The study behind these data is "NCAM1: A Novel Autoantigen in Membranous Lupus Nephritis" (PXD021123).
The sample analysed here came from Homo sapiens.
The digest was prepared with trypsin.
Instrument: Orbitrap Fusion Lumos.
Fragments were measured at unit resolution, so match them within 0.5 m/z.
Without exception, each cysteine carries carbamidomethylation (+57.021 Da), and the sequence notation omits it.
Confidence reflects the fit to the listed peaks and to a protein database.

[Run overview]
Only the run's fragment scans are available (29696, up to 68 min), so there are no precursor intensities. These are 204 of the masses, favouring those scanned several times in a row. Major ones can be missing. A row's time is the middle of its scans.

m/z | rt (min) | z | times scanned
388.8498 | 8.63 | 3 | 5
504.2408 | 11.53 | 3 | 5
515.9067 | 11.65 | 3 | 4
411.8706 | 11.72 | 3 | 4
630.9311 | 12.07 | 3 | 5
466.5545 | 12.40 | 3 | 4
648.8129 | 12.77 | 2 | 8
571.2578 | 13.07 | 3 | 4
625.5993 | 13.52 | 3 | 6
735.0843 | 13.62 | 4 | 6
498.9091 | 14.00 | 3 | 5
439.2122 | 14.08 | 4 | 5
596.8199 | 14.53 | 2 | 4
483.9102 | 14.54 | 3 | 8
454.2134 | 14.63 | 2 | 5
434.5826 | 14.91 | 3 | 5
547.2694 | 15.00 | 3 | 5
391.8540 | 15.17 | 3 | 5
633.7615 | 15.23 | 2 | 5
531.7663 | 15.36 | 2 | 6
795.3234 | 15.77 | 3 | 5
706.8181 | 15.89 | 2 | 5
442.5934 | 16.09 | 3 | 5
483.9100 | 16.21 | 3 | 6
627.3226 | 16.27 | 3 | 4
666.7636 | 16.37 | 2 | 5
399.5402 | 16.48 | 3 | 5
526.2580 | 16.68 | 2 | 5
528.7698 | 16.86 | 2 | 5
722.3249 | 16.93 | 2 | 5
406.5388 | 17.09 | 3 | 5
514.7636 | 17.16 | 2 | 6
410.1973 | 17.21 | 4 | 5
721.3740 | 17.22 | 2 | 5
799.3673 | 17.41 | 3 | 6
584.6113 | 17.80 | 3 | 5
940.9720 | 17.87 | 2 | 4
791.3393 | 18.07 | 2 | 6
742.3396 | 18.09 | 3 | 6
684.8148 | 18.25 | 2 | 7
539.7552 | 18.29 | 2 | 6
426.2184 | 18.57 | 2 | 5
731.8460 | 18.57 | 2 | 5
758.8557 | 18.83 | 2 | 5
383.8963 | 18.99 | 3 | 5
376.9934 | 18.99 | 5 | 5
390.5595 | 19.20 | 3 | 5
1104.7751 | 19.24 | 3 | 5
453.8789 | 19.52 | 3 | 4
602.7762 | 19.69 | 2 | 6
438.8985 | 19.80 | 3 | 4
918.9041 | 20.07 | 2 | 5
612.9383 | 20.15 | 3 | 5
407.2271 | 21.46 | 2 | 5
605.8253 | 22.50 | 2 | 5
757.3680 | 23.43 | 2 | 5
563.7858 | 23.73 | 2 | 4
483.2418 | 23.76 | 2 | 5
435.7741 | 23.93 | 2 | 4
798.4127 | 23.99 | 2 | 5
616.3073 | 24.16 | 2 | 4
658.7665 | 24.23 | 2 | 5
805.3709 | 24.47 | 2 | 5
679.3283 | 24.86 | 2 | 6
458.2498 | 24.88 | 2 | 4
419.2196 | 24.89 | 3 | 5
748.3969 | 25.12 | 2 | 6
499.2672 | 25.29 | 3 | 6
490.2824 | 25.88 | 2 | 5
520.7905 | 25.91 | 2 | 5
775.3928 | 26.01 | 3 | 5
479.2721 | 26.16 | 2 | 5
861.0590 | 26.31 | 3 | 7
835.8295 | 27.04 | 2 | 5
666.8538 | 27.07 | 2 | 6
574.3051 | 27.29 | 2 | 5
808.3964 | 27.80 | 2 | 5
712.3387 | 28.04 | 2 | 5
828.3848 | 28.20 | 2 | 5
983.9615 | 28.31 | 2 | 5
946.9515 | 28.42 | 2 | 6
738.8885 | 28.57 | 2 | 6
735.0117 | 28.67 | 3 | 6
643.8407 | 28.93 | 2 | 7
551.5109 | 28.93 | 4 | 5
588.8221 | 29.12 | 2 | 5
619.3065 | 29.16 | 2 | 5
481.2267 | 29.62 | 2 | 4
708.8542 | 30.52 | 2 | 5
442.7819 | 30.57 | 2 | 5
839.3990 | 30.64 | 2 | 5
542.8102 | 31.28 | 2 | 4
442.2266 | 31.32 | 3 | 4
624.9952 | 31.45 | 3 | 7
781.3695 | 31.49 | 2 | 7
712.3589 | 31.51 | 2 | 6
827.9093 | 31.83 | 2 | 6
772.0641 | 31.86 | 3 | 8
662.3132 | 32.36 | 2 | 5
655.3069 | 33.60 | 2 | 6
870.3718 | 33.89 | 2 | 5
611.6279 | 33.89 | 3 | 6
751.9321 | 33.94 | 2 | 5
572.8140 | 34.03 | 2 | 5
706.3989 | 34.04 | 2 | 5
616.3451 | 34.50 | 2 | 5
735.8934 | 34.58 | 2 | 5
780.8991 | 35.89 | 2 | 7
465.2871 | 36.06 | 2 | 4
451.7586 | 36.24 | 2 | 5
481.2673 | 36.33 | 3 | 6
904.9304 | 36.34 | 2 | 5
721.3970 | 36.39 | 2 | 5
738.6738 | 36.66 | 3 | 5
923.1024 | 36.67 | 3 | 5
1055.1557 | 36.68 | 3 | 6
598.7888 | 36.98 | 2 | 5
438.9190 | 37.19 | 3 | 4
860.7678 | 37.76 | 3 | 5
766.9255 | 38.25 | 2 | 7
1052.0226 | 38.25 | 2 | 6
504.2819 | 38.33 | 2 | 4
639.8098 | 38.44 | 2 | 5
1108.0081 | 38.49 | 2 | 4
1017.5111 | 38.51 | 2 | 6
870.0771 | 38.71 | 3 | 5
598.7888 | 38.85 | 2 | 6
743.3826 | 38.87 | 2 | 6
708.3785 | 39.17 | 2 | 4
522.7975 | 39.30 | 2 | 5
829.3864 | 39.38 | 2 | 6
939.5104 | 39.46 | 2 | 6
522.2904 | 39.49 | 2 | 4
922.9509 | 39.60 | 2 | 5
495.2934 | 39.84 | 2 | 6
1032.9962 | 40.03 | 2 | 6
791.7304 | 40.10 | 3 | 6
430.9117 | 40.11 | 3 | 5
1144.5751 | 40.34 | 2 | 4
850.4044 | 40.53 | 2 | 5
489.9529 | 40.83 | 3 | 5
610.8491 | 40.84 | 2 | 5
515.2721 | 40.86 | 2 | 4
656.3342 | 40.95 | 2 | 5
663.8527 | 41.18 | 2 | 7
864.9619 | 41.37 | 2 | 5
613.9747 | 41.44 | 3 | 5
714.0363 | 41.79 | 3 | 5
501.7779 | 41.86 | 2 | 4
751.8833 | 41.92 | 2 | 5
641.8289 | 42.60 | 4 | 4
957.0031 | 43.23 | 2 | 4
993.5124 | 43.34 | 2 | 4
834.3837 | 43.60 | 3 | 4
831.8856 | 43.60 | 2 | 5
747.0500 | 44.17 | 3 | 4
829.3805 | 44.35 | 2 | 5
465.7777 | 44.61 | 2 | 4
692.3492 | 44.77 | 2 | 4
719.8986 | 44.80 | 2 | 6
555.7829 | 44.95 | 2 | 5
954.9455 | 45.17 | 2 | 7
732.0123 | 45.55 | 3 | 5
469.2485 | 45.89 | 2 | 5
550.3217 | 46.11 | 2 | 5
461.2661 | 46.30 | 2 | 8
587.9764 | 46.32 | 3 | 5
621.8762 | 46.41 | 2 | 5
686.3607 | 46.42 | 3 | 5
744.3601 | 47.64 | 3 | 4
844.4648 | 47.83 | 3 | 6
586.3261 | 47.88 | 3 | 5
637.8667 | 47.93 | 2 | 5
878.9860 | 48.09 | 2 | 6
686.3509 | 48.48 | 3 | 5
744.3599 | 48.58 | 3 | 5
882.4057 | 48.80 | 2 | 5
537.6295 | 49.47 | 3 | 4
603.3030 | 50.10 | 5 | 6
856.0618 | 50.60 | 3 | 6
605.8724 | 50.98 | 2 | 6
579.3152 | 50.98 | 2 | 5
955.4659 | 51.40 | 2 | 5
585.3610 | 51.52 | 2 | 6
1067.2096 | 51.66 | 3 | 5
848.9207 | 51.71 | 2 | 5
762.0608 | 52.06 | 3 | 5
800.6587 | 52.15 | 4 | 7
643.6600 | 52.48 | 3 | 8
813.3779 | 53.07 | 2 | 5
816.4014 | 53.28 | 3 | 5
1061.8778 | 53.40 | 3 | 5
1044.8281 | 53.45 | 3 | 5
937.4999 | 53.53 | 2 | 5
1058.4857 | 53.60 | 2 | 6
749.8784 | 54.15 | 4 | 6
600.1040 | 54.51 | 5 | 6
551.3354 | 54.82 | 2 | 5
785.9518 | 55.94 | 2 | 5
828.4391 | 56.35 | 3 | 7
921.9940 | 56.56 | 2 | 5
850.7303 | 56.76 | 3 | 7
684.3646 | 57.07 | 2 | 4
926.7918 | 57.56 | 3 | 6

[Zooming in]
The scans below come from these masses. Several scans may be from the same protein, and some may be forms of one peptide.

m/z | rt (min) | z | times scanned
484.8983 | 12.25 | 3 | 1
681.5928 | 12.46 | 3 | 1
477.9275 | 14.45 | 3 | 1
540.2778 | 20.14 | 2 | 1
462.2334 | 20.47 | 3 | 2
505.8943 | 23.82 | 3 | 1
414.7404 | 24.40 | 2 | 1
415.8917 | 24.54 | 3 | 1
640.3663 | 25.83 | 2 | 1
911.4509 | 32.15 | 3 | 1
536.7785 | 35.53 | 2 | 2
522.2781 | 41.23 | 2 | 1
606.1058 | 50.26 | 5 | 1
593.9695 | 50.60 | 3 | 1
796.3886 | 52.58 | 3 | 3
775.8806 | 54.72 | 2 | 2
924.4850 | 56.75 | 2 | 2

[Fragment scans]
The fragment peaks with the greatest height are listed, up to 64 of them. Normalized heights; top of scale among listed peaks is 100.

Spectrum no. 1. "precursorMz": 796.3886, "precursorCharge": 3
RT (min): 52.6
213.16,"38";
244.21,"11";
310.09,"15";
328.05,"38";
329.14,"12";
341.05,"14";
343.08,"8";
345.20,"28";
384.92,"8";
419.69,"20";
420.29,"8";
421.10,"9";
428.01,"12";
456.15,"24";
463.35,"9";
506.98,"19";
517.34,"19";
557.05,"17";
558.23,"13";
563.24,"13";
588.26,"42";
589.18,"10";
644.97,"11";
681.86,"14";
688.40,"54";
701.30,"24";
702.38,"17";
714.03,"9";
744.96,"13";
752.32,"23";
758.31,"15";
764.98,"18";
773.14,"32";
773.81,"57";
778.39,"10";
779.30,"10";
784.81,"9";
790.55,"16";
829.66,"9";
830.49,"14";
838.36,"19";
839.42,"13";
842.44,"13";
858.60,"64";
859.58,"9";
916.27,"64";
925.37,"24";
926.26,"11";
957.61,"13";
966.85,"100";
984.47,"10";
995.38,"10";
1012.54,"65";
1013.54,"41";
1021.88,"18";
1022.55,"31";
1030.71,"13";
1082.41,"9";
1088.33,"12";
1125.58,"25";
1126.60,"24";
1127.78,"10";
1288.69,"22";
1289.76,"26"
Peptide call: DPDQTDGLGLSYLSSHIANVER (99%)
Source protein: Gelsolin (GSN, P06396)
Fragment annotation: b2 (213.16), b3-H2O (310.09), b3 (328.05), y7^2+ (419.69), b4 (456.15), y8^2+ (463.35), y9^2+ or b10^2+ (506.98), y4 (517.34), b5 (557.05), y5 (588.26), y5 isotope (589.18), y11^2+ or y18^3+ (644.97), y12^2+ or b13^2+ (688.40), y6 (701.30), y13^2+ (744.96), y21^3+ (758.31), y14^2+ (773.81), p-H2O^3+ (790.55), y7 (838.36), y7 isotope (839.42), b8 (842.44), y16^2+ (858.60), y17^2+ (916.27), y8 (925.37), y8 isotope (926.26), y18^2+ (966.85), b10-NH3 or y9-NH3 (995.38), y9 (1012.54), y9 isotope (1013.54), y19^2+ (1030.71), y20^2+ (1088.33), y10 (1125.58), y11 (1288.69)

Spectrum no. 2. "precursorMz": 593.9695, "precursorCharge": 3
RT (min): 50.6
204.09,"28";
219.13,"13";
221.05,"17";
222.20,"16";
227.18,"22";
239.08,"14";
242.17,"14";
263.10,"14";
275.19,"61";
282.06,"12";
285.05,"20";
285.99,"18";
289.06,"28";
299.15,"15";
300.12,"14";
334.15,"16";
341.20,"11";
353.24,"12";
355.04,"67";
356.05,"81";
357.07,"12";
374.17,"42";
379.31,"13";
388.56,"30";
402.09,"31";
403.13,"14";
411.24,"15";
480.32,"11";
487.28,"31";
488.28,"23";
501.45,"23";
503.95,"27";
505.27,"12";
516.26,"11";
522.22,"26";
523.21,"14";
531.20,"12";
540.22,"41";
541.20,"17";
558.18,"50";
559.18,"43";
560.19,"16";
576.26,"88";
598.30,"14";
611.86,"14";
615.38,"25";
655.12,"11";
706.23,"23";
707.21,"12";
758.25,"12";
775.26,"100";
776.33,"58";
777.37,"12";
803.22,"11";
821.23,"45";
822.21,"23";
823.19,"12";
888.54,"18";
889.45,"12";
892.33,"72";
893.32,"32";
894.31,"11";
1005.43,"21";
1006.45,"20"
Peptide call: SK(me)EEAFDAICQLVAGK (70%) / SKE(me)EAFDAICQLVAGK (10%) / SKEE(me)AFDAICQLVAGK (5%)
The site of the modification is ambiguous.
Source protein: Tubulin polymerization-promoting protein family member 3 (TPPP3, Q9BW30)
Fragment annotation (first sequence): y2 (204.09), y3 (275.19), y4 (374.17), b7^2+ (411.24), y9^2+ (480.32), y5 (487.28), a5 (531.20), y6-NH3 (598.30), y6 (615.38), b6 (706.23), b6 isotope (707.21), y7 (775.26), y7 isotope (776.33), b7 (821.23), b7 isotope (822.21), y8 (888.54), y8 isotope (889.45), b8 (892.33), b8 isotope (893.32), b9 (1005.43)

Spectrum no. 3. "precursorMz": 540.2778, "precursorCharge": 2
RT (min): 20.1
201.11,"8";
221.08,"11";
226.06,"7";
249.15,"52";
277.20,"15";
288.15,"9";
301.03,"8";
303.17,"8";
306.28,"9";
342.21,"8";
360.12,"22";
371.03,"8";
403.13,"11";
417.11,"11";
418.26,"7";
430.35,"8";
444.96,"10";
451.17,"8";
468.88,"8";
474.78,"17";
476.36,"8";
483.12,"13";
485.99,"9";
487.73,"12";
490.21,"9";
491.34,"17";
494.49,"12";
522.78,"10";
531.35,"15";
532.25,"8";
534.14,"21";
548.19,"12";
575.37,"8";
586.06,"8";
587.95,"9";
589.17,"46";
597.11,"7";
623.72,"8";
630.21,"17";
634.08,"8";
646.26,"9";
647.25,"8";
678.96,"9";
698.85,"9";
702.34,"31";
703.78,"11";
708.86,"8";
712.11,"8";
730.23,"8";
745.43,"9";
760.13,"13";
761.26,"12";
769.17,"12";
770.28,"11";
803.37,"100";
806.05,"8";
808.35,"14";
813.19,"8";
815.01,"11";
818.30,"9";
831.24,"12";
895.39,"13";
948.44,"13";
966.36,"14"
Peptide call: IYDRDELR (95%)
Source protein: Gamma-crystallin B (CRYGB, P07316)
Fragment annotation: a2 (249.15), b2 (277.20), y2 (288.15), y3 (417.11), p-H2O^2+ (531.35), b4 (548.19), b5-NH3 (646.26), y6 (803.37), y7 (966.36)

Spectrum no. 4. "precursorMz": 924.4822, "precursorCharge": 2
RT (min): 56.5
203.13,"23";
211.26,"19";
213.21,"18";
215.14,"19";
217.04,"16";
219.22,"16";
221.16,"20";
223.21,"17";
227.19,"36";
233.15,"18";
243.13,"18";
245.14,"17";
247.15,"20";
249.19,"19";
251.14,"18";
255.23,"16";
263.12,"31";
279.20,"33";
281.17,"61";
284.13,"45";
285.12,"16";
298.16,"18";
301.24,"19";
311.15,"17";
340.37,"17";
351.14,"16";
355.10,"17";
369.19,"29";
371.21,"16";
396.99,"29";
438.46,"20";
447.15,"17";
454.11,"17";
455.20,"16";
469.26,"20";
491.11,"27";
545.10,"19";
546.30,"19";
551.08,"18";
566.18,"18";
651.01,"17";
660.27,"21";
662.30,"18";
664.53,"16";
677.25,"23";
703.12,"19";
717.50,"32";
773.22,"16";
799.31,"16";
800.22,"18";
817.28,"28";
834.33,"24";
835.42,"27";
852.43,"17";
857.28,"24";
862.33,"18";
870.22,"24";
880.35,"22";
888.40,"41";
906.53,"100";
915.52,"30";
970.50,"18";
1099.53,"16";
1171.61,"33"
Peptide call: ILQNPISSGFNPEGIYV (90%)
Source protein: Ras association domain-containing protein 8 (RASSF8, Q8NHQ8)
Fragment annotation: b2 (227.19), y2-H2O (263.12), y2 (281.17), b3 (355.10), b4 (469.26), b5 (566.18), b6-NH3 (662.30), y6 (677.25), b8-H2O (835.42), p-H2O^2+ (915.52), b11 (1171.61)

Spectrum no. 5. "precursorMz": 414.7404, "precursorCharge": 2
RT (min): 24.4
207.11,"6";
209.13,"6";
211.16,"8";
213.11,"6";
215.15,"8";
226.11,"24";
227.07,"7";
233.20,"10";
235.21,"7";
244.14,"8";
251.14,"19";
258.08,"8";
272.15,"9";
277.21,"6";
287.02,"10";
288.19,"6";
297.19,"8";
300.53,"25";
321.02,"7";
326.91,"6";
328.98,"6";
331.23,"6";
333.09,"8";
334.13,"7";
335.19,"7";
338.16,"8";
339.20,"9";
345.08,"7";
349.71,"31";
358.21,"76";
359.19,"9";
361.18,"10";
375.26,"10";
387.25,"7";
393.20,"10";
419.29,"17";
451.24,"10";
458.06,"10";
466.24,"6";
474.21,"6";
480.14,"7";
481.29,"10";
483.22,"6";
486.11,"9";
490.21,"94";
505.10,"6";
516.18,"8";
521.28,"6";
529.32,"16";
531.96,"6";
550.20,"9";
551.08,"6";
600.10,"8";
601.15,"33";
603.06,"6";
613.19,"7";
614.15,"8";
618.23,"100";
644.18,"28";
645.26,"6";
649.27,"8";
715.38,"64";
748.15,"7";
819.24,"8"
Peptide call: LPQAFRP (98%)
Source protein: Intercellular adhesion molecule 2 (ICAM2, P13598)
Fragment annotation: b2 (211.16), y2 (272.15), b3 (339.20), y6^2+ (358.21), b4-NH3 (393.20), y3 (419.29), y4 (490.21), a5 (529.32), y5 (618.23), y6 (715.38)

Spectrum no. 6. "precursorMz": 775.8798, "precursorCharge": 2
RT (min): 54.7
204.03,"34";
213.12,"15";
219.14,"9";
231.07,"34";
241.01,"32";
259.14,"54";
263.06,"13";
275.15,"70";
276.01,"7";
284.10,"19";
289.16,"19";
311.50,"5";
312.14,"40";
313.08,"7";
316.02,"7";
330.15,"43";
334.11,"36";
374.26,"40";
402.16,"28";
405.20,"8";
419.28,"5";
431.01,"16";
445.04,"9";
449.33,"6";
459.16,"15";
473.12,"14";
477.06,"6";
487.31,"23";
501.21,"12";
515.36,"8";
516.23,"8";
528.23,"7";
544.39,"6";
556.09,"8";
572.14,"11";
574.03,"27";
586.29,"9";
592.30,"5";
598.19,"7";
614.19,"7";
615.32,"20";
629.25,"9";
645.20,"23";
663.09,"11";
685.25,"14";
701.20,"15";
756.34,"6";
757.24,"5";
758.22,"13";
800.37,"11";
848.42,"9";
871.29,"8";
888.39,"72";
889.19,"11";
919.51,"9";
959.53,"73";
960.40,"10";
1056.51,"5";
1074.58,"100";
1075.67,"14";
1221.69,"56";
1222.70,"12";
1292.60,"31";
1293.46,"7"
Peptide call: EEAFDAICQLVAGK (99%)
Source protein: Tubulin polymerization-promoting protein family member 3 (TPPP3, Q9BW30)
Fragment annotation: y2 (204.03), a2 (231.07), b2-H2O (241.01), b2 (259.14), y3 (275.15), b3-H2O (312.14), b3 (330.15), y4 (374.26), y8^2+ (445.04), a4 (449.33), b4-H2O (459.16), b4 (477.06), y5 (487.31), b5 (592.30), y6 (615.32), b6-H2O (645.20), y8 (888.39), y9 (959.53), y9 isotope (960.40), y10-H2O (1056.51), y10 (1074.58), y10 isotope (1075.67), y11 (1221.69), y11 isotope (1222.70), y12 (1292.60), y12 isotope (1293.46)

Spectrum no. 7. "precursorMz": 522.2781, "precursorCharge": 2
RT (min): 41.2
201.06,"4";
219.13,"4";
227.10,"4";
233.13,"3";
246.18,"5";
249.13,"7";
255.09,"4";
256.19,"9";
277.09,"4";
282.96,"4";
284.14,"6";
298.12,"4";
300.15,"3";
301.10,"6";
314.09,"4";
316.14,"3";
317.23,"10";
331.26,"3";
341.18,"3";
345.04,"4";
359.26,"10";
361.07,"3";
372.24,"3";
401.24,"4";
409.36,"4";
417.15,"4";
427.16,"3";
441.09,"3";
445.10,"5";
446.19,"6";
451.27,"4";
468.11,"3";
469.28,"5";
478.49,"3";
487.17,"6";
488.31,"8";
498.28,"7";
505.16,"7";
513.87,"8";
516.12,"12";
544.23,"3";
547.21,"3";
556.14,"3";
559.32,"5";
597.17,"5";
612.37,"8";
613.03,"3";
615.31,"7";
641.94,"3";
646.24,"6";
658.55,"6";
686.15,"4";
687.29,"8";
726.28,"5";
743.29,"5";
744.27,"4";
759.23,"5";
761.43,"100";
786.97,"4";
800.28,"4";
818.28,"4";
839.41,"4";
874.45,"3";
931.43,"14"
Peptide call: GAKGSSGPTGPK (90%)
Source protein: Collagen alpha-1(V) chain (COL5A1, P20908)
Fragment annotation: y2-NH3 (227.10), y3-NH3 (284.14), y3 (301.10), b4 (314.09), b5 (401.24), b6 (488.31), b9-NH3 (726.28), b9 (743.29), b10 (800.28)

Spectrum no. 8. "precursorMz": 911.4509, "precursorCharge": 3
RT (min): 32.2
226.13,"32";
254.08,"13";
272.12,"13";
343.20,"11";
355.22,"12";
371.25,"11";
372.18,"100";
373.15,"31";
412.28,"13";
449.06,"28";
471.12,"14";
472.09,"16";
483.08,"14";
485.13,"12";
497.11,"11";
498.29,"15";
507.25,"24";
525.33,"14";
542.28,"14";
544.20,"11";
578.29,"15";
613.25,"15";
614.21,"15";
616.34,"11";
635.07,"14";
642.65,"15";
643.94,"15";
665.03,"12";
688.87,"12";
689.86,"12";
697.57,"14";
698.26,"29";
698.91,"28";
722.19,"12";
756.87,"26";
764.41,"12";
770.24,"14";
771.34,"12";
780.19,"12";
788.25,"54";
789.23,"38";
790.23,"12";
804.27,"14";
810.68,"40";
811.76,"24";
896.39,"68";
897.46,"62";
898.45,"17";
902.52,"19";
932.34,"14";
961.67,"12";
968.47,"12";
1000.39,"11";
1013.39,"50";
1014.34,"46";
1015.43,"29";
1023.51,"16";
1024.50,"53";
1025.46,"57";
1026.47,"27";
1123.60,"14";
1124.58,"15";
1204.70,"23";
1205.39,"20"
Peptide call: APRGDVTAEEAAGASPAKANGQENGHVK (90%)
Source protein: MARCKS-related protein (MARCKSL1, P49006)
Fragment annotation: b5 (497.11), b6-H2O (578.29), b7 (697.57), b21^2+ (961.67), b22^2+ (1025.46), y25^2+ (1204.70)

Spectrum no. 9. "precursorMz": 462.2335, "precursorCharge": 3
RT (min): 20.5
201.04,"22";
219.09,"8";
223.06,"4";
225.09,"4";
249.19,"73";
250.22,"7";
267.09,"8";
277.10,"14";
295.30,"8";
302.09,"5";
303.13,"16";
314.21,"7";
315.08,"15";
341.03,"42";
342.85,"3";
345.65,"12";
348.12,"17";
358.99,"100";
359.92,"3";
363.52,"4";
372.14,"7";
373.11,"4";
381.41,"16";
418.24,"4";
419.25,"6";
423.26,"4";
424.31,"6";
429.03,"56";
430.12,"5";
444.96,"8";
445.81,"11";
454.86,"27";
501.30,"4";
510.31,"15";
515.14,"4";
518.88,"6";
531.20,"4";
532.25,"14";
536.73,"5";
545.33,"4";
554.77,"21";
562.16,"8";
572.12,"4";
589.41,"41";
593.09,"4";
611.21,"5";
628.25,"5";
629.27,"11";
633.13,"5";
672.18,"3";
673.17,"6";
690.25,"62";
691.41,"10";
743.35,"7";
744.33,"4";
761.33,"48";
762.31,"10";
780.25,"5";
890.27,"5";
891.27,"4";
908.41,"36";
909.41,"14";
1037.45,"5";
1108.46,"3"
Peptide call: YLAEFATGNDRK (99%)
Source protein: 14-3-3 protein epsilon (YWHAE, P62258)
Fragment annotation: a2 (249.19), y4^2+ (267.09), b2 (277.10), y2 (303.13), y6^2+ (345.65), b3 (348.12), y7^2+ (381.41), y8-H2O^2+ (445.81), y8^2+ (454.86), y9-H2O^2+ (510.31), y4 (532.25), y10^2+ (554.77), y5 (589.41), y6 (690.25), y6 isotope (691.41), y7-H2O (743.35), y7 (761.33), y7 isotope (762.31), y8 (908.41), y8 isotope (909.41), y9 (1037.45), y10 (1108.46)

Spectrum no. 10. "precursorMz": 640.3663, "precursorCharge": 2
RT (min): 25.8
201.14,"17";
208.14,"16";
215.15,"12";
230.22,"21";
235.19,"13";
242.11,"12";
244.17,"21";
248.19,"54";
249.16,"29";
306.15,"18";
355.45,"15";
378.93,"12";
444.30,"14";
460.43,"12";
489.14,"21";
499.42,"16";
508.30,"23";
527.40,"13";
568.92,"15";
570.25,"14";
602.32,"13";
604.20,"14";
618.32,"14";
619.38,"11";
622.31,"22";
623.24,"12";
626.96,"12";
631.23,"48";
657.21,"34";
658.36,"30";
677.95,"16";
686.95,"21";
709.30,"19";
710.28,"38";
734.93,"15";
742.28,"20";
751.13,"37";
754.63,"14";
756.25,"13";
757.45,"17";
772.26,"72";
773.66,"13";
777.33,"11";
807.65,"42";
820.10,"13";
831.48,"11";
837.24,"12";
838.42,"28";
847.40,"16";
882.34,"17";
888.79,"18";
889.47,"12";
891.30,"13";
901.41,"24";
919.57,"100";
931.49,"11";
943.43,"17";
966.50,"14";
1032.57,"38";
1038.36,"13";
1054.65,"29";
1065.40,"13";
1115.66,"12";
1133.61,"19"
Peptide call: AALK(me)TASDFITK (85%) / anything else (15%)
Source protein: Gelsolin (GSN, P06396)
Fragment annotation: y2-H2O (230.22), y2 (248.19), b5 (499.42), y4 (508.30), b6 (570.25), p-H2O^2+ (631.23), b7 (657.21), y6 (710.28), b8 (772.26), y8 (882.34), b9-H2O (901.41), b9 (919.57), b10 (1032.57), b11-H2O (1115.66), b11 (1133.61)

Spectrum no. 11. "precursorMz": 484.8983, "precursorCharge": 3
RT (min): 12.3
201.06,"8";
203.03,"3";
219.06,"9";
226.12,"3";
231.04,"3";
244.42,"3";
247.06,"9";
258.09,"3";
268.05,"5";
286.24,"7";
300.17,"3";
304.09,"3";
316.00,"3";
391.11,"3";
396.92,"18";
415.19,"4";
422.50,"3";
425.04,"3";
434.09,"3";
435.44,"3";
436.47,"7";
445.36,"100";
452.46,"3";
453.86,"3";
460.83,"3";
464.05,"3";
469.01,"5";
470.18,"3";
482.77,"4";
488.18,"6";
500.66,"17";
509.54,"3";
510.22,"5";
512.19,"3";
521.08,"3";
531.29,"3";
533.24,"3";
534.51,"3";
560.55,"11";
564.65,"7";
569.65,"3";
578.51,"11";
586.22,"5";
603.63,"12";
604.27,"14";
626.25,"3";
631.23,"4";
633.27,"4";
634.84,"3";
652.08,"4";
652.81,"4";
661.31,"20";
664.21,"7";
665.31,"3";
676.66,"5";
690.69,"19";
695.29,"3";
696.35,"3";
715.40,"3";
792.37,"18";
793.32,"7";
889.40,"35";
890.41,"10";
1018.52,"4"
Peptide call: MDSTEPPYSQK(me)R (80%) / anything else (20%)
Source protein: Elongation factor 1-alpha 1 (EEF1A1, P68104) (or a close relative), if the peptide is right
Fragment annotation: a2 (219.06), b2 (247.06), y6^2+ (396.92), y3 (445.36), y9^2+ (560.55), y10^2+ (604.27), b6 or y11^2+ (661.31), y5 (695.29), y6 (792.37), y6 isotope (793.32), y7 (889.40), y7 isotope (890.41), y8 (1018.52)

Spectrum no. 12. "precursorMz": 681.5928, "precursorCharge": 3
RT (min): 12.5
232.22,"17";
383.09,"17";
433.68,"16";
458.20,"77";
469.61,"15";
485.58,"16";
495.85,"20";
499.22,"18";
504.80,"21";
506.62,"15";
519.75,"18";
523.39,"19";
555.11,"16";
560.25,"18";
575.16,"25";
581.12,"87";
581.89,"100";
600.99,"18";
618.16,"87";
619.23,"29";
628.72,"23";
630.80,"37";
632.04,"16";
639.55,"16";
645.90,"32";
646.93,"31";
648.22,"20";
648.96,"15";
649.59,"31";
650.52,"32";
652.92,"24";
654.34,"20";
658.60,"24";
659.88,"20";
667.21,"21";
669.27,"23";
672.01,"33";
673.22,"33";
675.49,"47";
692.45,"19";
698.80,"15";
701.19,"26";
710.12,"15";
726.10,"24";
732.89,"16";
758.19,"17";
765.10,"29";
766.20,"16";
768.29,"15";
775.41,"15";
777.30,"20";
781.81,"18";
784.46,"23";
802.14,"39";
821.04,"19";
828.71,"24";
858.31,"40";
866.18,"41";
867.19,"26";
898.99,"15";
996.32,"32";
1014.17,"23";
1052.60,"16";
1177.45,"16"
Peptide call: AGEEGHEGCSYTM(ox)CPEGR (99%)
Source protein: Tensin-2 (TNS2, Q63HR2)
Fragment annotation: y2 (232.22), y6^2+ (383.09), y7^2+ (433.68), y4 (458.20), b6 (581.12), y5 (618.16), y5 isotope (619.23), b12-H2O^2+ (630.80), b12^2+ (639.55), y11^2+ (667.21), p-H2O^3+ (675.49), b7 (710.12), y6 (765.10), y6 isotope (766.20), y14^2+ (828.71), y7 (866.18), y7 isotope (867.19), b10 (1014.17), b11 (1177.45)

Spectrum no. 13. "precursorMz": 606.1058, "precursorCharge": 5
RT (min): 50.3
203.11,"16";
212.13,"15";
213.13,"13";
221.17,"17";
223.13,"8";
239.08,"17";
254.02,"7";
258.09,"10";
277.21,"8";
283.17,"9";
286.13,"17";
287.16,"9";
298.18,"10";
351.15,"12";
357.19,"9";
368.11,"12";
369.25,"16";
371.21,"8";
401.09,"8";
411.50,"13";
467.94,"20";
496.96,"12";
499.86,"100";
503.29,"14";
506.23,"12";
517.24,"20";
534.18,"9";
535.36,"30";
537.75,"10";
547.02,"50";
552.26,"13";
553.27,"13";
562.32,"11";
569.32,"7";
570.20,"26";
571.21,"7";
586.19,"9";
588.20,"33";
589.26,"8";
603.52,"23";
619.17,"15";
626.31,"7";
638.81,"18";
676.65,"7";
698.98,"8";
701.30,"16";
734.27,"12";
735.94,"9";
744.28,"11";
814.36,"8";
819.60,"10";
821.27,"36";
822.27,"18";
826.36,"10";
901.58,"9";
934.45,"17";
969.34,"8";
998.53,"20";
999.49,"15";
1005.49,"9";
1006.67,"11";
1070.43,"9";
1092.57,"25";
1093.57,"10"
Peptide call: unidentified

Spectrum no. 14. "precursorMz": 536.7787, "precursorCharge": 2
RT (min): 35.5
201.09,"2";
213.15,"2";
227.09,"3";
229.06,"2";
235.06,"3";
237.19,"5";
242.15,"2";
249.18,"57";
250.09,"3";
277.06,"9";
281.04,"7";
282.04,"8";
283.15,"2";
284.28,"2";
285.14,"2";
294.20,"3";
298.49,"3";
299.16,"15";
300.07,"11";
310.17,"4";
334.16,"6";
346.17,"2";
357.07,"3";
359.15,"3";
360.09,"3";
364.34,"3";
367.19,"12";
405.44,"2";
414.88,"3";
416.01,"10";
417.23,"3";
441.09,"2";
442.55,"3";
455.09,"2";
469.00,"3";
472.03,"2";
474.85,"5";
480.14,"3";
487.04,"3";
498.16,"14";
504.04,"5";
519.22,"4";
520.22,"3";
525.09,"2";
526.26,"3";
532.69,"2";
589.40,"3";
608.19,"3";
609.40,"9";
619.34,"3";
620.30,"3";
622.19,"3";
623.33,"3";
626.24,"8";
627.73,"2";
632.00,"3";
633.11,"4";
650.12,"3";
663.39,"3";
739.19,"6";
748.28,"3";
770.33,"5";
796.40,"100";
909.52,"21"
Peptide call: YLGLQMGYK (99%)
Source protein: Solute carrier organic anion transporter family member 2A1 (SLCO2A1, Q92959)
Fragment annotation: a2 (249.18), b2 (277.06), y2 (310.17), b3 (334.16), y3 (367.19), y4 (498.16), y5 (626.24), y7 (796.40), y8 (909.52)

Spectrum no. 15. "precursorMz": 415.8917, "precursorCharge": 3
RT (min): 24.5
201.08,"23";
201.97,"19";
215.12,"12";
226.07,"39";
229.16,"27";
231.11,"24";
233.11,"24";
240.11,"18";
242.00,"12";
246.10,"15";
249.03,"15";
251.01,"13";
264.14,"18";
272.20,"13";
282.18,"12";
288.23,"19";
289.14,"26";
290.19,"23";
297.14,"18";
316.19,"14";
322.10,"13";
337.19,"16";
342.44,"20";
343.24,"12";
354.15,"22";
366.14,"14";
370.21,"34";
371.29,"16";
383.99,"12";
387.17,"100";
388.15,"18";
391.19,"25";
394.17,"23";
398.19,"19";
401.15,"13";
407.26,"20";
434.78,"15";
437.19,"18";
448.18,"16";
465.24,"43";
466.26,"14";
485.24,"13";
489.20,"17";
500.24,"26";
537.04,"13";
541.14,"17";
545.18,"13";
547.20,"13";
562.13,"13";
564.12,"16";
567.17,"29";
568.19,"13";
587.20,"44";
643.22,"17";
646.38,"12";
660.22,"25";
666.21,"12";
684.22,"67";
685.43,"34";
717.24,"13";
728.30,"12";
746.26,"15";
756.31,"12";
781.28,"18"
Peptide call: APAPQPPSLPDR (99%)
Source protein: Synaptopodin (SYNPO, Q8N3V7)
Fragment annotation: b3 (240.11), b4 (337.19), y3 (387.17), y3 isotope (388.15), y7^2+ (391.19), b5 (465.24), b5 isotope (466.26), y4 (500.24), b6 (562.13), y5 (587.20), y6 (684.22), b8 (746.26), y7 (781.28)

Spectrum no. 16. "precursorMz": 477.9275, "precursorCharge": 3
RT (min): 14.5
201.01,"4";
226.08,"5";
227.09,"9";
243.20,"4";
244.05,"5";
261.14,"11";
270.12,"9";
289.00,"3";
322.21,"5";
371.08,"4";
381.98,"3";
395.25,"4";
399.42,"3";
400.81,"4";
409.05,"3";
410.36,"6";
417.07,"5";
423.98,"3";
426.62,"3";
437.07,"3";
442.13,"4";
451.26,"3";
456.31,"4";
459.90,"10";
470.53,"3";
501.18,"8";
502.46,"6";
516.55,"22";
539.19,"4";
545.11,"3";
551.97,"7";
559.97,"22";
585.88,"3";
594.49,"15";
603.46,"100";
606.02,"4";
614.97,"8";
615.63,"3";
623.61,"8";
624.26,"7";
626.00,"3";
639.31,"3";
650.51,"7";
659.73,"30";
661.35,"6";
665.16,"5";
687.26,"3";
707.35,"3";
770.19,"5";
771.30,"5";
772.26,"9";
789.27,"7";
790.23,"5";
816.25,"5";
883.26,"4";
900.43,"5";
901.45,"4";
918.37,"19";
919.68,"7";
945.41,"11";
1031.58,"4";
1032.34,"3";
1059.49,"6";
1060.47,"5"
Peptide call: IISSIEQK(me)EENK (75%) / IISSIEQKE(me)ENK (5%) / IISSIEQKEE(me)NK (5%)
The site of the modification is ambiguous.
Source protein: 14-3-3 protein epsilon (YWHAE, P62258)
Fragment annotation (first sequence): b2 (227.09), y2-NH3 (244.05), y2 (261.14), y6^2+ (395.25), y7^2+ (459.90), y4-H2O (501.18), y8^2+ (516.55), y9^2+ (559.97), y10-H2O^2+ (594.49), y10^2+ (603.46), y11^2+ (659.73), y5 (661.35), y6-NH3 (772.26), y6 (789.27), y7 (918.37), y8 (1031.58)

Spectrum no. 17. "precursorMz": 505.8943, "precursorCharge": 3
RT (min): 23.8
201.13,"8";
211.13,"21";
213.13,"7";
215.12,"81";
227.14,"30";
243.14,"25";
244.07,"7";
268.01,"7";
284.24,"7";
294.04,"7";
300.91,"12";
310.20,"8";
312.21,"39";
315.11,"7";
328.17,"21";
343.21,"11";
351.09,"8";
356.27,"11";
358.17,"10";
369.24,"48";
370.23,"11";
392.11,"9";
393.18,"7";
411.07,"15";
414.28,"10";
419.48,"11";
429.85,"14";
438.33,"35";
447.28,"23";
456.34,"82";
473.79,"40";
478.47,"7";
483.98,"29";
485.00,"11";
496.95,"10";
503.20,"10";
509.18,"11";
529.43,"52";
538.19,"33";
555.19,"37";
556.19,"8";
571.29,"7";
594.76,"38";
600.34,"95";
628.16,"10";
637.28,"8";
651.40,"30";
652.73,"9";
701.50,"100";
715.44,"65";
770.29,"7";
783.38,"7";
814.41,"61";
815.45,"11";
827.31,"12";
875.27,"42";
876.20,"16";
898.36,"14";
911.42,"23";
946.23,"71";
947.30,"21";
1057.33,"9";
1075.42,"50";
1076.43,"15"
Peptide call: LTPEEMMDSSTFK (95%)
Source protein: Nipped-B-like protein (NIPBL, Q6KC79)
Fragment annotation: b2 (215.12), a3 (284.24), b3 (312.21), b6^2+ (351.09), y8^2+ (473.79), y9^2+ (538.19), y11^2+ (651.40), y12^2+ or b6 (701.50), y8 (946.23), y9 (1075.42), y9 isotope (1076.43)

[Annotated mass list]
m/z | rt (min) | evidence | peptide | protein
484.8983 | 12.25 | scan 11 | MDSTEPPYSQK(me)R (uncertain) | EEF1A1 (or a close relative), if the peptide is right
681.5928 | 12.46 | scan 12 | AGEEGHEGCSYTM(ox)CPEGR | TNS2
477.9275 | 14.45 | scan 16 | IISSIEQK(me)EENK (site uncertain) | YWHAE
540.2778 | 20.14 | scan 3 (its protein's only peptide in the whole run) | IYDRDELR | CRYGB (rests on one peptide)
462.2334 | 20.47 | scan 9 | YLAEFATGNDRK | YWHAE
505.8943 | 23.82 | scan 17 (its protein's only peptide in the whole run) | LTPEEMMDSSTFK | NIPBL (rests on one peptide)
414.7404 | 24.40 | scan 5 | LPQAFRP | ICAM2
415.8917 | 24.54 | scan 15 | APAPQPPSLPDR | SYNPO
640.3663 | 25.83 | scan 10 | AALK(me)TASDFITK | GSN
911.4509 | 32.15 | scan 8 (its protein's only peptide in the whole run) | APRGDVTAEEAAGASPAKANGQENGHVK | MARCKSL1 (rests on one peptide)
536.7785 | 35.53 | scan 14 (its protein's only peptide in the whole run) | YLGLQMGYK | SLCO2A1 (rests on one peptide)
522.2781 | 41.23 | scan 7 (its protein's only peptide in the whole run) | GAKGSSGPTGPK | COL5A1 (rests on one peptide)
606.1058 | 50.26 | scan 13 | unassigned | -
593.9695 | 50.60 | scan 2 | SK(me)EEAFDAICQLVAGK (site uncertain) | TPPP3
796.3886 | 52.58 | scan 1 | DPDQTDGLGLSYLSSHIANVER | GSN
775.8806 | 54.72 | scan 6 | EEAFDAICQLVAGK | TPPP3
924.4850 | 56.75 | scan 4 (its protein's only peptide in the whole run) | ILQNPISSGFNPEGIYV | RASSF8 (rests on one peptide)

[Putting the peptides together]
- Scans 1 and 10: 2 peptides of Gelsolin (GSN, P06396). These scans cover residues 357-368 and 398-419 of its 782 residues.
- Scans 2 and 6: 2 peptides of Tubulin polymerization-promoting protein family member 3 (TPPP3, Q9BW30). These scans cover residues 91-106 of its 176 residues.
- Scans 9 and 16: 2 peptides of 14-3-3 protein epsilon (YWHAE, P62258). These scans cover residues 62-73 and 131-142 of its 255 residues.